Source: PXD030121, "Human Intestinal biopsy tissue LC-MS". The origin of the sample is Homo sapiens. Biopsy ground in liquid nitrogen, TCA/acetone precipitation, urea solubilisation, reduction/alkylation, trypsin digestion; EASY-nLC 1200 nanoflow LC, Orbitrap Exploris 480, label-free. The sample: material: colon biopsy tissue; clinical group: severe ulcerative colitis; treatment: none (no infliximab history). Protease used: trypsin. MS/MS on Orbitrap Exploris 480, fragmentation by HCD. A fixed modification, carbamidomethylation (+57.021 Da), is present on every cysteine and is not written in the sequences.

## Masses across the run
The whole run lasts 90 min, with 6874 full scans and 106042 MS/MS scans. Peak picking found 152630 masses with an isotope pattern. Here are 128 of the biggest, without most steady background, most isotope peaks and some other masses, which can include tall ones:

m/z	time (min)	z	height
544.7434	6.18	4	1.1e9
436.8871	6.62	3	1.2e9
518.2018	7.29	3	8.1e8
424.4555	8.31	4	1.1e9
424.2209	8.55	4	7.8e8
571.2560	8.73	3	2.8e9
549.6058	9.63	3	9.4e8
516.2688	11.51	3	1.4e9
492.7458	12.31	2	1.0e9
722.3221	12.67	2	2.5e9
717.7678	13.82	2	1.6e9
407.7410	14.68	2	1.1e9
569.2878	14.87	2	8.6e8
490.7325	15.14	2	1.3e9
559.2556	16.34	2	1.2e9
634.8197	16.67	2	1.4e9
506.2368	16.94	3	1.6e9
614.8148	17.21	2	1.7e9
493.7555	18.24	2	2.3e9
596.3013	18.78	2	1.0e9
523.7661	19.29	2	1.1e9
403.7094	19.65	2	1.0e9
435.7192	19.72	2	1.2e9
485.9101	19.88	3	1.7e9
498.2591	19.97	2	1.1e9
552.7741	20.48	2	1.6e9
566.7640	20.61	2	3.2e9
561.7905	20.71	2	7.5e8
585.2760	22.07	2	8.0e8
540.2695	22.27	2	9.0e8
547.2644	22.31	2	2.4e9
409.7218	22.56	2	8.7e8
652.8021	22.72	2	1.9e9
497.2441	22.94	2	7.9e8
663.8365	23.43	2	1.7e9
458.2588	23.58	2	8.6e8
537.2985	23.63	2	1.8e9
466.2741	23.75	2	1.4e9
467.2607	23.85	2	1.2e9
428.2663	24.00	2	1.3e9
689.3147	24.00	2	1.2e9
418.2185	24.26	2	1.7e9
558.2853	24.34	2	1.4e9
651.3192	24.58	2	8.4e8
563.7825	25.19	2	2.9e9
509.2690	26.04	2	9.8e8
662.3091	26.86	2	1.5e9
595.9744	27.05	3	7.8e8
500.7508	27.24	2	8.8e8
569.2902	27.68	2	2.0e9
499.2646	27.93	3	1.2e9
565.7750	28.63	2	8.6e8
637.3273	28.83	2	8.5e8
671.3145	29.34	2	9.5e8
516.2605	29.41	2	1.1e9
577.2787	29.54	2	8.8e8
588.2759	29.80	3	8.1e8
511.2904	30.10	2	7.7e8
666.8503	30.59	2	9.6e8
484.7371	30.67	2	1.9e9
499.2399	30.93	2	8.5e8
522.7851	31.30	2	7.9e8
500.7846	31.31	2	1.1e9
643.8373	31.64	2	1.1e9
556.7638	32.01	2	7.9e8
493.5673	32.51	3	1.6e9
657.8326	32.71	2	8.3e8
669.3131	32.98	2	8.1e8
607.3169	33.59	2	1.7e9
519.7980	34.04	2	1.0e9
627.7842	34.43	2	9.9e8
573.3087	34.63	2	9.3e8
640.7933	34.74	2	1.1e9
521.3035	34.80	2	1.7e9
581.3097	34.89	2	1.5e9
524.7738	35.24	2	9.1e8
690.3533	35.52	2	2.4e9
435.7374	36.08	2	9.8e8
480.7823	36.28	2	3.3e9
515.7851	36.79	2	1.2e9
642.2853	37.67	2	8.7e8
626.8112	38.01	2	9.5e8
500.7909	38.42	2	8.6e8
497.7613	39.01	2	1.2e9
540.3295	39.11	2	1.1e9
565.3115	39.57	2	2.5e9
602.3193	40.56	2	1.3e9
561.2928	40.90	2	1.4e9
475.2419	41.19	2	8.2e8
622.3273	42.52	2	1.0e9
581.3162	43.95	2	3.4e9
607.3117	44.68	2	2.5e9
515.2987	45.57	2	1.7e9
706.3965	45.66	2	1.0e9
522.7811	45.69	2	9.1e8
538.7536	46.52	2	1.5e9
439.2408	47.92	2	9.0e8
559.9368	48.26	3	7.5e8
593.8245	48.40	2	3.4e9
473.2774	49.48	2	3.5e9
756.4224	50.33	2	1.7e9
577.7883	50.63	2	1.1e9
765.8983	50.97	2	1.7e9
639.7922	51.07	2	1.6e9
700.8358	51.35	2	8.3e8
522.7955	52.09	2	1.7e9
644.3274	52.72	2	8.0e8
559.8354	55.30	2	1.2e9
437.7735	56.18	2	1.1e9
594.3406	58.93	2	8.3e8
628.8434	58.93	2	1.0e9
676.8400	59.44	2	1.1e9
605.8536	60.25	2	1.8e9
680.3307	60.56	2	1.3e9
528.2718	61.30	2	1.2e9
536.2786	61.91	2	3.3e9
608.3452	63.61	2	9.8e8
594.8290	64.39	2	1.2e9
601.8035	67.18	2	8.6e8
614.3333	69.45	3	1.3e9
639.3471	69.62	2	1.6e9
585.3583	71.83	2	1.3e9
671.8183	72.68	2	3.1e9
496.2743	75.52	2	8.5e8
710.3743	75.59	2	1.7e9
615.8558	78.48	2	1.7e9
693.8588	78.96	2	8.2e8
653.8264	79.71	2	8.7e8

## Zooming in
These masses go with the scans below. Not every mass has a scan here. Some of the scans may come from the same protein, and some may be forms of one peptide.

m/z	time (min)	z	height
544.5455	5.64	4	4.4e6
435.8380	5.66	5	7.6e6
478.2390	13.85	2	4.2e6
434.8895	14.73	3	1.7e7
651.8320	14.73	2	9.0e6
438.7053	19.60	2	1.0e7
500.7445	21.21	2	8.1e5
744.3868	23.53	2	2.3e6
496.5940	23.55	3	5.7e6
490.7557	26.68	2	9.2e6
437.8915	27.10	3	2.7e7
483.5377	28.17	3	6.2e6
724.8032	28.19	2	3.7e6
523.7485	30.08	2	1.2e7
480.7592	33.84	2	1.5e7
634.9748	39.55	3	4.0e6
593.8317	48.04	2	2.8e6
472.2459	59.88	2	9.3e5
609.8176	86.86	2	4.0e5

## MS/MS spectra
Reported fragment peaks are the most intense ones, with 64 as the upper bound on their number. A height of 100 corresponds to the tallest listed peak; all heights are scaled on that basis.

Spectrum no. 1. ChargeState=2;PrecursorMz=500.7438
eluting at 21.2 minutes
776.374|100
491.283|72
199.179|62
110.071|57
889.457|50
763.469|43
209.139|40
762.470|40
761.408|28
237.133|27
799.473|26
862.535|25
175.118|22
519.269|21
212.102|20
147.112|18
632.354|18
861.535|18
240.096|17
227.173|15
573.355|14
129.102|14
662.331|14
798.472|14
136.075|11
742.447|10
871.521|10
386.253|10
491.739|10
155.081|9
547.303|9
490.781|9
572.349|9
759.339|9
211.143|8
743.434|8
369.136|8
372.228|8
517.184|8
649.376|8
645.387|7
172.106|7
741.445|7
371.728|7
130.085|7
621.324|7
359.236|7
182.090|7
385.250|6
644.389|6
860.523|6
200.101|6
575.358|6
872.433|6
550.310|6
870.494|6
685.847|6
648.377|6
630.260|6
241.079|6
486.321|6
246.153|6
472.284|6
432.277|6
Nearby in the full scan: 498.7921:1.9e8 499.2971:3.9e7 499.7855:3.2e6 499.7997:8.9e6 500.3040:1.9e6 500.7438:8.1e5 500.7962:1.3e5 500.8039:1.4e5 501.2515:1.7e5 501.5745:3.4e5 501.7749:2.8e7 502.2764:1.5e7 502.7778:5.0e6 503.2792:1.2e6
ID: QEE[-18.0106]LCLAR [80%]; or QE[-18.0106]ELCLAR [5%]
The site of the modification is ambiguous.
Peak assignments for the first candidate:
175.118 → y1
240.096 → b2-H2O
241.079 → b2-NH3
246.153 → y2
359.236 → y3
369.136 → b3
491.739 → precursor-H2O++
519.269 → y4
632.354 → y5
872.433 → y7

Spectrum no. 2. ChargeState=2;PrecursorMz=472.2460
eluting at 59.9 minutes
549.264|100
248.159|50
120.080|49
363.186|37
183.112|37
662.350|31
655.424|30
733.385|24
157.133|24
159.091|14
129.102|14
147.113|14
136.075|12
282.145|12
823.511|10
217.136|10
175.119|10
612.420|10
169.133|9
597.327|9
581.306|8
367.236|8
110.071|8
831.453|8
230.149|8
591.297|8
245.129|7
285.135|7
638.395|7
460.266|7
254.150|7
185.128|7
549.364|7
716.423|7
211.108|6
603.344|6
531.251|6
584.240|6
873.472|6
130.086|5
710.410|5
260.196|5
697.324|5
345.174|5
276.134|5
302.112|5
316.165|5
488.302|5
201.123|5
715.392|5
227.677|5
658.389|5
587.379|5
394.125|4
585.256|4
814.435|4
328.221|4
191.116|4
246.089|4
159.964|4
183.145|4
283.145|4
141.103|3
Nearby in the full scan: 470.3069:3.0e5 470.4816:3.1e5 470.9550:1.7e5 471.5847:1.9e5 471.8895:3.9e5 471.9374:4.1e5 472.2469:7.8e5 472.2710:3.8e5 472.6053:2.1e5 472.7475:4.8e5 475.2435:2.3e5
ID: [-17.0265]-QVALWDTK [99%]
Peak assignments:
129.102 → y1-H2O
130.086 → y1-NH3
147.113 → y1
157.133 → AL-CO internal
159.091 → imm W
183.112 → a2
185.128 → AL internal
211.108 → b2
230.149 → y2-H2O
248.159 → y2
254.150 → a3
282.145 → b3
302.112 → WD internal
345.174 → y3-H2O
363.186 → y3
531.251 → y4-H2O
549.264 → y4
581.306 → b5
662.350 → y5
733.385 → y6
814.435 → y7-H2O

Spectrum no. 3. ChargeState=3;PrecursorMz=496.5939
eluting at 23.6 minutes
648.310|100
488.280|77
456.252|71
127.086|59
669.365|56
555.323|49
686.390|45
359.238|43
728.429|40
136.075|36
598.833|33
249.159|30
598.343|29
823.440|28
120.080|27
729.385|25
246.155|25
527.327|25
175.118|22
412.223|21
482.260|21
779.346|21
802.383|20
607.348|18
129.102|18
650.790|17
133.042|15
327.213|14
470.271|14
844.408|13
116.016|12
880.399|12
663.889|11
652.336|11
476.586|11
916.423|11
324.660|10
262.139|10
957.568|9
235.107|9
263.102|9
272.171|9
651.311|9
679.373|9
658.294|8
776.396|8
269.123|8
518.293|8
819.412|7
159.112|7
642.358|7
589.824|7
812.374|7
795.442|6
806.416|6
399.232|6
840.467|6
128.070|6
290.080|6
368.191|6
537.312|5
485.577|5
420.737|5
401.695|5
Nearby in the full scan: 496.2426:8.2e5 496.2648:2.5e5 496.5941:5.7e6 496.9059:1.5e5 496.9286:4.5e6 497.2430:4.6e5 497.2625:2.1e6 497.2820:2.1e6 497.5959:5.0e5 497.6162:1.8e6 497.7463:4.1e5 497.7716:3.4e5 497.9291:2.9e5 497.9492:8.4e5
ID: RGLEVNK[+43.0058]CEIAR [90%]
Peak assignments:
133.042 → imm C(cam)
175.118 → y1
246.155 → y2
290.080 → CE internal
324.660 → y5++
327.213 → b3
359.238 → y3
401.695 → y6-NH3++
412.223 → b7-NH3++
420.737 → b7++
456.252 → b4
470.271 → y4-H2O
488.280 → y4
527.327 → a5
537.312 → b5-H2O
555.323 → b5
648.310 → y5
652.336 → b6-NH3
669.365 → b6
802.383 → y6-NH3
819.412 → y6
823.440 → b7-NH3
840.467 → b7
916.423 → y7-NH3

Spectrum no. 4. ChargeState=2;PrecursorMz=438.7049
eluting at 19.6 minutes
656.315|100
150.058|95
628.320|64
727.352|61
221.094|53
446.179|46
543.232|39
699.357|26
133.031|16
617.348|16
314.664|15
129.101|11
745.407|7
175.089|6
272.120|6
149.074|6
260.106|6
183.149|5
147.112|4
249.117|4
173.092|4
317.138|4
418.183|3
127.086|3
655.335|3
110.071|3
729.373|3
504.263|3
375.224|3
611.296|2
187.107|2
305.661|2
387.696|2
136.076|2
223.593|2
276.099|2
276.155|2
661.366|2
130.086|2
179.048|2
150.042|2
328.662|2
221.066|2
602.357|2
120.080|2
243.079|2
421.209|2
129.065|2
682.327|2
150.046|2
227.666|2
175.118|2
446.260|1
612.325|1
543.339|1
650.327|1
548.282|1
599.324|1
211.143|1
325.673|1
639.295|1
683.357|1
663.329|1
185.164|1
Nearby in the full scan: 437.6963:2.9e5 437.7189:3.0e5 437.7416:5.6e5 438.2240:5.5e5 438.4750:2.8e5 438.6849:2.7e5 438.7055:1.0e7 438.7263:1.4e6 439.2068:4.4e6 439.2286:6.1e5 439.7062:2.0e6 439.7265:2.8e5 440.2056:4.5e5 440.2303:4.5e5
ID: RCEPIAM [90%]
Peak assignments:
150.058 → y1
183.149 → PI-CO internal
211.143 → PI internal
221.094 → y2
272.120 → b4++
317.138 → b2
328.662 → b5++
418.183 → a3
446.179 → b3
543.232 → b4
628.320 → a5
639.295 → b5-NH3
656.315 → b5
699.357 → a6
727.352 → b6

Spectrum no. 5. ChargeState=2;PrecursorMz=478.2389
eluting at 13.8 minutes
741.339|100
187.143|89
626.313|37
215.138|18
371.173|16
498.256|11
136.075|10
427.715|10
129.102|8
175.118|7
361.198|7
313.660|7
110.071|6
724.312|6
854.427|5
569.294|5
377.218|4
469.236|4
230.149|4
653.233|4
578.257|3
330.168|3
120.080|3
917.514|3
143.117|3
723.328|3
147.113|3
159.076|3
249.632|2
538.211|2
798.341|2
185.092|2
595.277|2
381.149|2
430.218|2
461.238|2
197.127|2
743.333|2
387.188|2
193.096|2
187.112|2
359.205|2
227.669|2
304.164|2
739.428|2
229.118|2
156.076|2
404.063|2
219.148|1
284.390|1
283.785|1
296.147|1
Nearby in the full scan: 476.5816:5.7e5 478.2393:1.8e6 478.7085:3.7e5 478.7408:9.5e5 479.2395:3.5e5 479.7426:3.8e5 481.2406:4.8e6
ID: TLDGAHWR [99%]
Peak assignments:
110.071 → imm H
175.118 → y1
187.143 → a2
197.127 → b2-H2O
215.138 → b2
229.118 → LD internal
313.660 → y5++
330.168 → b3
361.198 → y2
371.173 → y6++
381.149 → DGAH internal
387.188 → b4
427.715 → y7++
469.236 → precursor-H2O++
498.256 → y3
569.294 → y4
595.277 → b6
626.313 → y5
723.328 → y6-H2O
724.312 → y6-NH3
741.339 → y6
854.427 → y7

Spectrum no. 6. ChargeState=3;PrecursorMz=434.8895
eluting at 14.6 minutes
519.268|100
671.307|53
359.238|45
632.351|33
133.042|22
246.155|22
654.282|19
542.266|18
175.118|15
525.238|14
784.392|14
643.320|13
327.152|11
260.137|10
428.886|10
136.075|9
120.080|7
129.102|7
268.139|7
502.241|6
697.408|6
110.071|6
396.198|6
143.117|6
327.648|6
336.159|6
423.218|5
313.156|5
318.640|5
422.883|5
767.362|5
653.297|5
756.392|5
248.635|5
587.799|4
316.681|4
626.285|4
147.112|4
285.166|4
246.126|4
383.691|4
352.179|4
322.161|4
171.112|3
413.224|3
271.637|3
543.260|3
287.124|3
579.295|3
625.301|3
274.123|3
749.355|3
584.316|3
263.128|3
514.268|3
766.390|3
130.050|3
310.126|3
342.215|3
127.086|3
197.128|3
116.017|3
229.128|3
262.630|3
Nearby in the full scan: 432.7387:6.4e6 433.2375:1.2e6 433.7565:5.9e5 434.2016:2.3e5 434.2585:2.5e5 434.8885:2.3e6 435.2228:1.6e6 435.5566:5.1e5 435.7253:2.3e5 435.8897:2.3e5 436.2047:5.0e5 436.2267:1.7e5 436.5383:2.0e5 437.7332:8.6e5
ID: QRQEELCLAR [99%]
Peak assignments:
133.042 → imm C(cam)
175.118 → y1
229.128 → y2-NH3
246.155 → y2
260.137 → y4++
262.630 → b4-H2O++
268.139 → b2-NH3
271.637 → b4++
285.166 → b2
316.681 → y5++
327.152 → b5-H2O++
327.648 → b5-NH3++
336.159 → b5++
342.215 → y3-NH3
359.238 → y3
383.691 → b6-H2O++
396.198 → b3-NH3
413.224 → b3
428.886 → precursor-H2O+++
502.241 → y4-NH3
514.268 → a4
519.268 → y4
525.238 → b4-NH3
542.266 → b4
587.799 → y9++
632.351 → y5
653.297 → b5-H2O
654.282 → b5-NH3
671.307 → b5
756.392 → a6
767.362 → b6-NH3
784.392 → b6

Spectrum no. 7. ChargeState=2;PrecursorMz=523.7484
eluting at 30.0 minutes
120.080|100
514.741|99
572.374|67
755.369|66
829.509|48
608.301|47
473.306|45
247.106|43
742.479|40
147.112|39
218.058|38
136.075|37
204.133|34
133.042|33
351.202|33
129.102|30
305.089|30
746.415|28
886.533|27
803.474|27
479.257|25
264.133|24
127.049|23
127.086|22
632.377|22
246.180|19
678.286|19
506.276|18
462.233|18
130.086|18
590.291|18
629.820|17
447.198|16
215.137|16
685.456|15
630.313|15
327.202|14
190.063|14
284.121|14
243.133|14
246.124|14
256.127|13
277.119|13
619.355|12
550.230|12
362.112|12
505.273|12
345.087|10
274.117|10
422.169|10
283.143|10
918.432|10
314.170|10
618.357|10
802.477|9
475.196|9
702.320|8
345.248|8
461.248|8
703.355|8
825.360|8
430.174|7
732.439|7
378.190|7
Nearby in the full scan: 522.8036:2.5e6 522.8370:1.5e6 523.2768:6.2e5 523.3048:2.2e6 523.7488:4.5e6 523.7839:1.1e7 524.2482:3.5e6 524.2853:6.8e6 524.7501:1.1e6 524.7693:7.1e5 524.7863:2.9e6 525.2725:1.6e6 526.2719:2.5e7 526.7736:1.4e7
ID: QYFEQFGK [99%]
Peak assignments:
120.080 → imm F
129.102 → y1-H2O
130.086 → y1-NH3
136.075 → imm Y
147.112 → y1
204.133 → y2
264.133 → a2
274.117 → b2-H2O
277.119 → FE internal
351.202 → y3
378.190 → y6++
422.169 → b3-NH3
461.248 → y4-H2O
462.233 → y4-NH3
479.257 → y4
514.741 → precursor-H2O++
550.230 → b4-H2O
590.291 → y5-H2O
608.301 → y5
678.286 → b5-H2O
755.369 → y6
825.360 → b6-H2O
918.432 → y7
Another precursor seems to contribute: LEALITQTR, charge 2, m/z 522.80; its peaks: b2 243.133, b3 314.170, y4 505.273, y5 618.357, y7 802.477

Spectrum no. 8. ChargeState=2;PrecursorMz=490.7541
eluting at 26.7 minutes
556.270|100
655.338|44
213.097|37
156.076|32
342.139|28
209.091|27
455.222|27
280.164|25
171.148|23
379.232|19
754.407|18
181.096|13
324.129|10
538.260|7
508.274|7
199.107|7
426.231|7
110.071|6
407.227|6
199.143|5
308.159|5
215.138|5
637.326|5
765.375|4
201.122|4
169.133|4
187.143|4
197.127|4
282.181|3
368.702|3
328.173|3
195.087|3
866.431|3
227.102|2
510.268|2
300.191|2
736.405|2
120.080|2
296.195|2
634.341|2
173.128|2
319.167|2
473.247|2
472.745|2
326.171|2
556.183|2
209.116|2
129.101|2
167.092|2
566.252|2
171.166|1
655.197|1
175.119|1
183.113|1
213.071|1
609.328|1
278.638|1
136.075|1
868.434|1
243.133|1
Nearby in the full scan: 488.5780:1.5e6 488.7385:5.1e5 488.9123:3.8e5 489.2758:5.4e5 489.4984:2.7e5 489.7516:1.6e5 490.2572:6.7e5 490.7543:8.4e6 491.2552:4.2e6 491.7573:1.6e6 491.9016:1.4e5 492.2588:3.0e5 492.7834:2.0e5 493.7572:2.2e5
ID: EPVVTLEGH [99%]
Peak assignments:
110.071 → imm H
156.076 → y1
169.133 → PV-CO internal
171.148 → VV-CO internal
173.128 → VT-CO internal
183.113 → VT-H2O internal
187.143 → TL-CO internal
195.087 → y2-H2O
197.127 → PV internal
199.107 → a2
199.143 → VV internal
201.122 → VT internal
209.091 → b2-H2O
213.097 → y2
215.138 → TL internal
227.102 → b2
243.133 → LE internal
278.638 → y5++
282.181 → VVT-H2O internal
296.195 → PVV internal
300.191 → VVT internal
308.159 → b3-H2O
319.167 → y6-H2O++
324.129 → y3-H2O
326.171 → b3
328.173 → y6++
342.139 → y3
368.702 → y7-H2O++
407.227 → b4-H2O
426.231 → y8++
455.222 → y4
508.274 → b5-H2O
538.260 → y5-H2O
556.270 → y5
637.326 → y6-H2O
655.338 → y6
754.407 → y7

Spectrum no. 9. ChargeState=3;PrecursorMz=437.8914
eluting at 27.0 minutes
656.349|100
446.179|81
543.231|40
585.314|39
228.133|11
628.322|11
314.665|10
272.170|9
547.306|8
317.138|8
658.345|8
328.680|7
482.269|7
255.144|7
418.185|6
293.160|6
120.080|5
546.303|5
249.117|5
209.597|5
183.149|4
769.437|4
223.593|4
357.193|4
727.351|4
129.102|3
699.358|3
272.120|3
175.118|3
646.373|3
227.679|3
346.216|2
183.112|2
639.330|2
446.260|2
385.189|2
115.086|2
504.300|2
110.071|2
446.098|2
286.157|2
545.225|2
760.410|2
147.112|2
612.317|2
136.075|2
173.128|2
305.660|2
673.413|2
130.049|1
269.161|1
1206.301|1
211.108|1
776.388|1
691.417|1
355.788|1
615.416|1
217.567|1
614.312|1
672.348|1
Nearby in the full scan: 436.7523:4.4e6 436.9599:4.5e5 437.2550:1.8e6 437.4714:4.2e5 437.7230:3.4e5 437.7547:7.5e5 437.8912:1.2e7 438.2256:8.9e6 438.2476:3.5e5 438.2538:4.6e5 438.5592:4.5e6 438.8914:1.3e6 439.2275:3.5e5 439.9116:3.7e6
Relative to scan 4, this peptide measures about 435.26 Da heavier. The peaks in common include scan 4's b2, b3, b4, b4++ and b6. Moved by the same mass: that scan's y1 to 585.314 (y5 here), y2 to 656.349 (y6 here).
ID: RCEPIAMT[-18.0106]VPR [85%]; or none of these [15%]
Peak assignments:
175.118 → y1
183.112 → T[-18.0106]V internal
223.593 → b3++
255.144 → y2-NH3
272.120 → b4++
272.170 → y2
293.160 → y5++
317.138 → b2
328.680 → y6++
385.189 → AMT[-18.0106]V internal
418.185 → a3
446.179 → b3
543.231 → b4
585.314 → y5
639.330 → y6-NH3
656.349 → y6
699.358 → a6
727.351 → b6
769.437 → y7

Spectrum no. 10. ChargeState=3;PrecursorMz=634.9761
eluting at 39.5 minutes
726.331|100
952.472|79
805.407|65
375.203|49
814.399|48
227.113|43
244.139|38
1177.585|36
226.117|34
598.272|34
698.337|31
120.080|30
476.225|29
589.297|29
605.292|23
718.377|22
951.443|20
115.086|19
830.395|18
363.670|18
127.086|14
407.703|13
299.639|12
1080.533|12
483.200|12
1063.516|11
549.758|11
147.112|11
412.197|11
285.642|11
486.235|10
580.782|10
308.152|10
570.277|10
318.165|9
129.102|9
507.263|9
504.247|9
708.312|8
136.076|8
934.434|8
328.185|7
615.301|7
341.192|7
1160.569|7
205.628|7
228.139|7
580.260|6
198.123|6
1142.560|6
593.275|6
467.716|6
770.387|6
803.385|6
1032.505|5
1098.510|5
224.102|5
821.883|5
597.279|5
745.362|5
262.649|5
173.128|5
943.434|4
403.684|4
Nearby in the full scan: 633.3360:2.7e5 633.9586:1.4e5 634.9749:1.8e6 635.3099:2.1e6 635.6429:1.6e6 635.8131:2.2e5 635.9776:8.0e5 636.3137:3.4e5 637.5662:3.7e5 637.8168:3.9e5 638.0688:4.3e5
ID: SRPPCQPQFSLTEPMK [99%]
Peak assignments:
120.080 → imm F
129.102 → y1-H2O
147.112 → y1
198.123 → QP-CO internal
226.117 → QP internal
227.113 → b2-NH3
244.139 → b2
299.639 → b5++
341.192 → b3
363.670 → b6++
375.203 → y3
403.684 → b7-NH3++
412.197 → b7++
467.716 → b8-NH3++
476.225 → b8++
483.200 → PPCQ internal
486.235 → y4-H2O
504.247 → y4
549.758 → b9++
570.277 → a5
580.260 → b5-H2O
580.782 → y10-NH3++
589.297 → y10++
593.275 → b10++
598.272 → b5
605.292 → y5
698.337 → a6
708.312 → PPCQPQ internal
718.377 → y6
726.331 → b6
805.407 → y7
821.883 → y14-NH3++
830.395 → y14++
951.443 → b8
952.472 → y8
1063.516 → y9-NH3
1080.533 → y9
1098.510 → b9
1160.569 → y10-NH3
1177.585 → y10

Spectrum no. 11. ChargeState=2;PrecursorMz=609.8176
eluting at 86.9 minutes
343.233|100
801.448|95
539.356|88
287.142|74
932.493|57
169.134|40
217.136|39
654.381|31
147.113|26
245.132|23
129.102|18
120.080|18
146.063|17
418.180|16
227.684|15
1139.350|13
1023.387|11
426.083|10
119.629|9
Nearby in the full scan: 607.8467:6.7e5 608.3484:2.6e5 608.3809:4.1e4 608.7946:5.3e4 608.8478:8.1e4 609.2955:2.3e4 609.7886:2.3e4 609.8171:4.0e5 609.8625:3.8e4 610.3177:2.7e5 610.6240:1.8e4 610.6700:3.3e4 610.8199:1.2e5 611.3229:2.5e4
ID: [+42.0106]-MLMFDPVPVK [90%]
Peak assignments:
120.080 → imm F
129.102 → y1-H2O
146.063 → a1
147.113 → y1
217.136 → LM-CO internal
245.132 → LM internal
287.142 → b2
343.233 → y3
418.180 → b3
539.356 → y5
654.381 → y6
801.448 → y7
932.493 → y8

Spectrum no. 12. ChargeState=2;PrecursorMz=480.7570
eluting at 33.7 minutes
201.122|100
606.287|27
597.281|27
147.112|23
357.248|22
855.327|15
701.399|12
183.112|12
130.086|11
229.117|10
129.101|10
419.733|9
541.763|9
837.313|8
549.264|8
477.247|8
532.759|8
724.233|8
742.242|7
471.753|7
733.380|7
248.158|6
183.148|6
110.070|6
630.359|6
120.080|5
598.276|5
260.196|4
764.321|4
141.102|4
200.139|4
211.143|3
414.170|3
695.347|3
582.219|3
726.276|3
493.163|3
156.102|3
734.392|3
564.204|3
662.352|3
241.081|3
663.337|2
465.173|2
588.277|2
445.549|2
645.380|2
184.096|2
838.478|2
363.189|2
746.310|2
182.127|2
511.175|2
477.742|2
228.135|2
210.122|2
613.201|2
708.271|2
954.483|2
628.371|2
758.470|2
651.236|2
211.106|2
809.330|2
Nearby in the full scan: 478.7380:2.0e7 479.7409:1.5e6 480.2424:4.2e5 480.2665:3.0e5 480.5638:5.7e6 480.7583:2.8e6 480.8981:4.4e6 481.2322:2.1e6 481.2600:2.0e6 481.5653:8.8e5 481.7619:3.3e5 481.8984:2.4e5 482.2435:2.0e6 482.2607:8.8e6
Compared with scan 2, this peptide measures about 17.02 Da heavier. Shared peaks include scan 2's y1, y2, y3, y4, y5 and y6. Moved by the same mass: scan 2's b2 to 228.135.
ID: QVALWDTK [99%]
Peak assignments:
129.101 → y1-H2O
130.086 → y1-NH3
147.112 → y1
200.139 → a2
210.122 → b2-H2O
211.106 → b2-NH3
228.135 → b2
248.158 → y2
363.189 → y3
471.753 → precursor-H2O++
549.264 → y4
662.352 → y5
695.347 → b6-H2O
733.380 → y6

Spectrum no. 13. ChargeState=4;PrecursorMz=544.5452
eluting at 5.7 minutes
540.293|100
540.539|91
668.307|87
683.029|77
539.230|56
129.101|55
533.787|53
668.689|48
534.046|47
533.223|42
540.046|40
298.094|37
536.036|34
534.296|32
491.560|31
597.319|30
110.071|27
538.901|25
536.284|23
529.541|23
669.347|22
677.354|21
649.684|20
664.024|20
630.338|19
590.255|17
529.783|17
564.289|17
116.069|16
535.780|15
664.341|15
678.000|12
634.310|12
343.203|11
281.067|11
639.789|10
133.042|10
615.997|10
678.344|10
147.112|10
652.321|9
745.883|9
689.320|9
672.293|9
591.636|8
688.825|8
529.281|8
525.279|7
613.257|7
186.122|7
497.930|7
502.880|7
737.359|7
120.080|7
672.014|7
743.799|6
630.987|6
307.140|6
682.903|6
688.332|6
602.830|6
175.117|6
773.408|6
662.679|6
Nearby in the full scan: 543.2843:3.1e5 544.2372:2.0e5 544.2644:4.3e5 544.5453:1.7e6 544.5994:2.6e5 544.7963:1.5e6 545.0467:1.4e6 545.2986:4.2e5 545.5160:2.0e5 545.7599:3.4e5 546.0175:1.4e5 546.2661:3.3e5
ID: KGTVVAEK[+43.0058]DRPHEGTRPVR [55%]; or K[+43.0058]GTVVAEKDRPHEGTRPVR [10%]; or none of these [35%]
The site of the modification is ambiguous.
Peak assignments for the first candidate:
110.071 → imm H
175.117 → y1
186.122 → b2
343.203 → b7++
540.046 → precursor-H2O++++
540.293 → precursor-NH3++++
540.539 → precursor-NH3++++ iso1
564.289 → y14+++
597.319 → y15+++
602.830 → y10++
630.338 → y16+++
664.024 → y17+++
683.029 → y18+++
737.359 → b13-NH3++
745.883 → b13++

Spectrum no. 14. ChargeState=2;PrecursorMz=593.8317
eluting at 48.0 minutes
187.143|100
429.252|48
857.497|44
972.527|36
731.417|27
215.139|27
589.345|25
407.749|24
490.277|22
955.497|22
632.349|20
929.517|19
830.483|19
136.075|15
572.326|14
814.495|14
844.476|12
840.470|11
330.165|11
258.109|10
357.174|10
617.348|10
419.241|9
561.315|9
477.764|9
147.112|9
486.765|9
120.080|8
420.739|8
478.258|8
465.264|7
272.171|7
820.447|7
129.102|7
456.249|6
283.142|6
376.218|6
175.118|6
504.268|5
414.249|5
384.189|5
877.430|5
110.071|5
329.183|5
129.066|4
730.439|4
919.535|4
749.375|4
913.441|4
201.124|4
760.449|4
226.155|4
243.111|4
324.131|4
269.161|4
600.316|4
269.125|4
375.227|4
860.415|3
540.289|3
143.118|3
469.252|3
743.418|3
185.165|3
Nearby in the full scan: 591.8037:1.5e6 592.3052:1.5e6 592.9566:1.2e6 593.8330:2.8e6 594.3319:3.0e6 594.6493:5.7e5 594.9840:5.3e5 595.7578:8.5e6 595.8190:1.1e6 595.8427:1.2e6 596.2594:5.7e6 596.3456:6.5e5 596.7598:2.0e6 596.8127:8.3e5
ID: TIDPK[+43.0058]VAFPR [90%]
Peak assignments:
120.080 → imm F
175.118 → y1
187.143 → a2
215.139 → b2
269.161 → PK[+43.0058] internal
272.171 → y2
330.165 → b3
384.189 → DPK[+43.0058] internal
419.241 → y3
420.739 → y7-NH3++
429.252 → y7++
477.764 → y8-H2O++
478.258 → y8-NH3++
486.765 → y8++
490.277 → y4
589.345 → y5
743.418 → y6-NH3
760.449 → y6
840.470 → y7-NH3
857.497 → y7
955.497 → y8-NH3
972.527 → y8

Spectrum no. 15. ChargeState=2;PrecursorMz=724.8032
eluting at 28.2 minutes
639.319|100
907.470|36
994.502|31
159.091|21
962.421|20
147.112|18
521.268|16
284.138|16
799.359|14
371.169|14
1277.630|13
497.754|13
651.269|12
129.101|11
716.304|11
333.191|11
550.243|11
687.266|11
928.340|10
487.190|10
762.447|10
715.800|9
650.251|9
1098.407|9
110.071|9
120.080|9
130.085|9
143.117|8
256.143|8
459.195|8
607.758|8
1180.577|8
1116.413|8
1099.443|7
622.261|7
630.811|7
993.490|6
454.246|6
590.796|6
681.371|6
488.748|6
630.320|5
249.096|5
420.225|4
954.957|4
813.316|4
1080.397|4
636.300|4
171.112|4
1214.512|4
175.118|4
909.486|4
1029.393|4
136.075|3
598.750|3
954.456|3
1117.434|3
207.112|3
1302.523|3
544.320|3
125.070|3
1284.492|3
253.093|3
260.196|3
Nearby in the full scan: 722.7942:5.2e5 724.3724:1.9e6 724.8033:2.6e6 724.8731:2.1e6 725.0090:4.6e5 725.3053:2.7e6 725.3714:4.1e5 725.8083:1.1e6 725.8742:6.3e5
ID: FSDHYYDTSWK [99%]
Peak assignments:
110.071 → imm H
120.080 → imm F
129.101 → y1-H2O
130.085 → y1-NH3
136.075 → imm Y
147.112 → y1
159.091 → imm W
207.112 → a2
253.093 → DH internal
333.191 → y2
420.225 → y3
459.195 → a4
487.190 → b4
521.268 → y4
550.243 → y8++
598.750 → y9-H2O++
607.758 → y9++
622.261 → a5
636.300 → y5
650.251 → b5
651.269 → y10++
715.800 → precursor-H2O++
716.304 → precursor-NH3++
799.359 → y6
813.316 → b6
928.340 → b7
962.421 → y7
1029.393 → b8
1098.407 → b9-H2O
1116.413 → b9
1214.512 → y9
1284.492 → b10-H2O
1302.523 → b10

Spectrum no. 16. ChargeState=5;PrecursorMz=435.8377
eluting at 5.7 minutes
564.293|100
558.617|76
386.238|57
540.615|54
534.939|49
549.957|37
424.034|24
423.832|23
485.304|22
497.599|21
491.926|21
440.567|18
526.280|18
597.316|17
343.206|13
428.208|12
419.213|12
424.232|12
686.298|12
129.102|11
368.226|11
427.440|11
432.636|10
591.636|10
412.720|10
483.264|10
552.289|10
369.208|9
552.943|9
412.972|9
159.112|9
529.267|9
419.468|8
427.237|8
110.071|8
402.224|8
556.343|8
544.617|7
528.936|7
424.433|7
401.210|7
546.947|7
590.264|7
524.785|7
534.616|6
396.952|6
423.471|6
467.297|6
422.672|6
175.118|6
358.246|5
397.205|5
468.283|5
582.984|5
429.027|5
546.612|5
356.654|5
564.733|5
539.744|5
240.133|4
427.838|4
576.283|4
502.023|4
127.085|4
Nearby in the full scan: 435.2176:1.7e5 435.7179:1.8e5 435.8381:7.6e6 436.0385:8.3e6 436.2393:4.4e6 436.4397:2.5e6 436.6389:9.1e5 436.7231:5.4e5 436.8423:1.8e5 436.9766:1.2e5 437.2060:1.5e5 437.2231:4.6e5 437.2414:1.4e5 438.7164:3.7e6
ID: KGTVVAEK[+43.0058]DRPHEGTRPVR [35%]; or none of these [65%]
Peak assignments:
110.071 → imm H
175.118 → y1
343.206 → y6++
358.246 → a4
368.226 → b4-H2O
369.208 → b4-NH3
386.238 → b4
402.224 → y10+++
440.567 → y11+++
467.297 → b5-H2O
468.283 → b5-NH3
485.304 → b5
524.785 → y9++
540.615 → y13+++
556.343 → b6
564.293 → y14+++
597.316 → y15+++

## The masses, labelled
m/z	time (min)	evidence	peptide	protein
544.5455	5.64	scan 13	KGTVVAEK[+43.0058]DRPHEGTRPVR (uncertain)	CORO1A, if the peptide is right
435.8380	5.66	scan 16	KGTVVAEK[+43.0058]DRPHEGTRPVR (only a guess)	CORO1A, if the peptide is right
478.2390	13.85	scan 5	TLDGAHWR	ST6GALNAC1
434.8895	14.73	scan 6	QRQEELCLAR	RBP4
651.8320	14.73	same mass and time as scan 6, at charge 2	QRQEELCLAR	RBP4
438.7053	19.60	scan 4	RCEPIAM	CORO1A
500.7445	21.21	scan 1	QEE[-18.0106]LCLAR (site uncertain)	RBP4
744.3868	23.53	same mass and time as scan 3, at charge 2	RGLEVNK[+43.0058]CEIAR	CORO1A
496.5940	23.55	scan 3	RGLEVNK[+43.0058]CEIAR	CORO1A
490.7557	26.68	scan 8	EPVVTLEGH	CORO1A
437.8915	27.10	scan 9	RCEPIAMT[-18.0106]VPR	CORO1A
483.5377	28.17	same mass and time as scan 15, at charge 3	FSDHYYDTSWK	ST6GALNAC1
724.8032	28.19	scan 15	FSDHYYDTSWK	ST6GALNAC1
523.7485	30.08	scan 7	QYFEQFGK	MSI2 (or a close relative)
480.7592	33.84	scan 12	QVALWDTK	CORO1A
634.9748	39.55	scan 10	SRPPCQPQFSLTEPMK	BABAM1
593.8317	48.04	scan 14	TIDPK[+43.0058]VAFPR	MSI2 (or a close relative)
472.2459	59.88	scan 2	[-17.0265]-QVALWDTK	CORO1A
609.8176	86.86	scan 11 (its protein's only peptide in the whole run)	[+42.0106]-MLMFDPVPVK	KLF3 (rests on one peptide)

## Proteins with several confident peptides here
- Scans 1 and 6: 2 peptides of Retinol-binding protein 4 (RBP4, P02753). These scans cover residues 172-181 of its 201 residues.
- Scans 2, 3, 4, 8, 9 and 12: 5 peptides of Coronin-1A (CORO1A, P31146). These scans cover residues 122-130, 246-253, 325-336 and 344-354 of its 461 residues. Scans 13 and 16 may belong here too.
- Scans 5 and 15: 2 peptides of Alpha-N-acetylgalactosaminide alpha-2,6-sialyltransferase 1 (ST6GALNAC1, Q9NSC7). These scans cover residues 508-515 and 549-559 of its 600 residues.
- Scans 7 and 14: 2 peptides of RNA-binding protein Musashi homolog 2 (MSI2, Q96DH6). These scans cover residues 90-99 and 128-135 of its 328 residues. Each could also come from a close relative.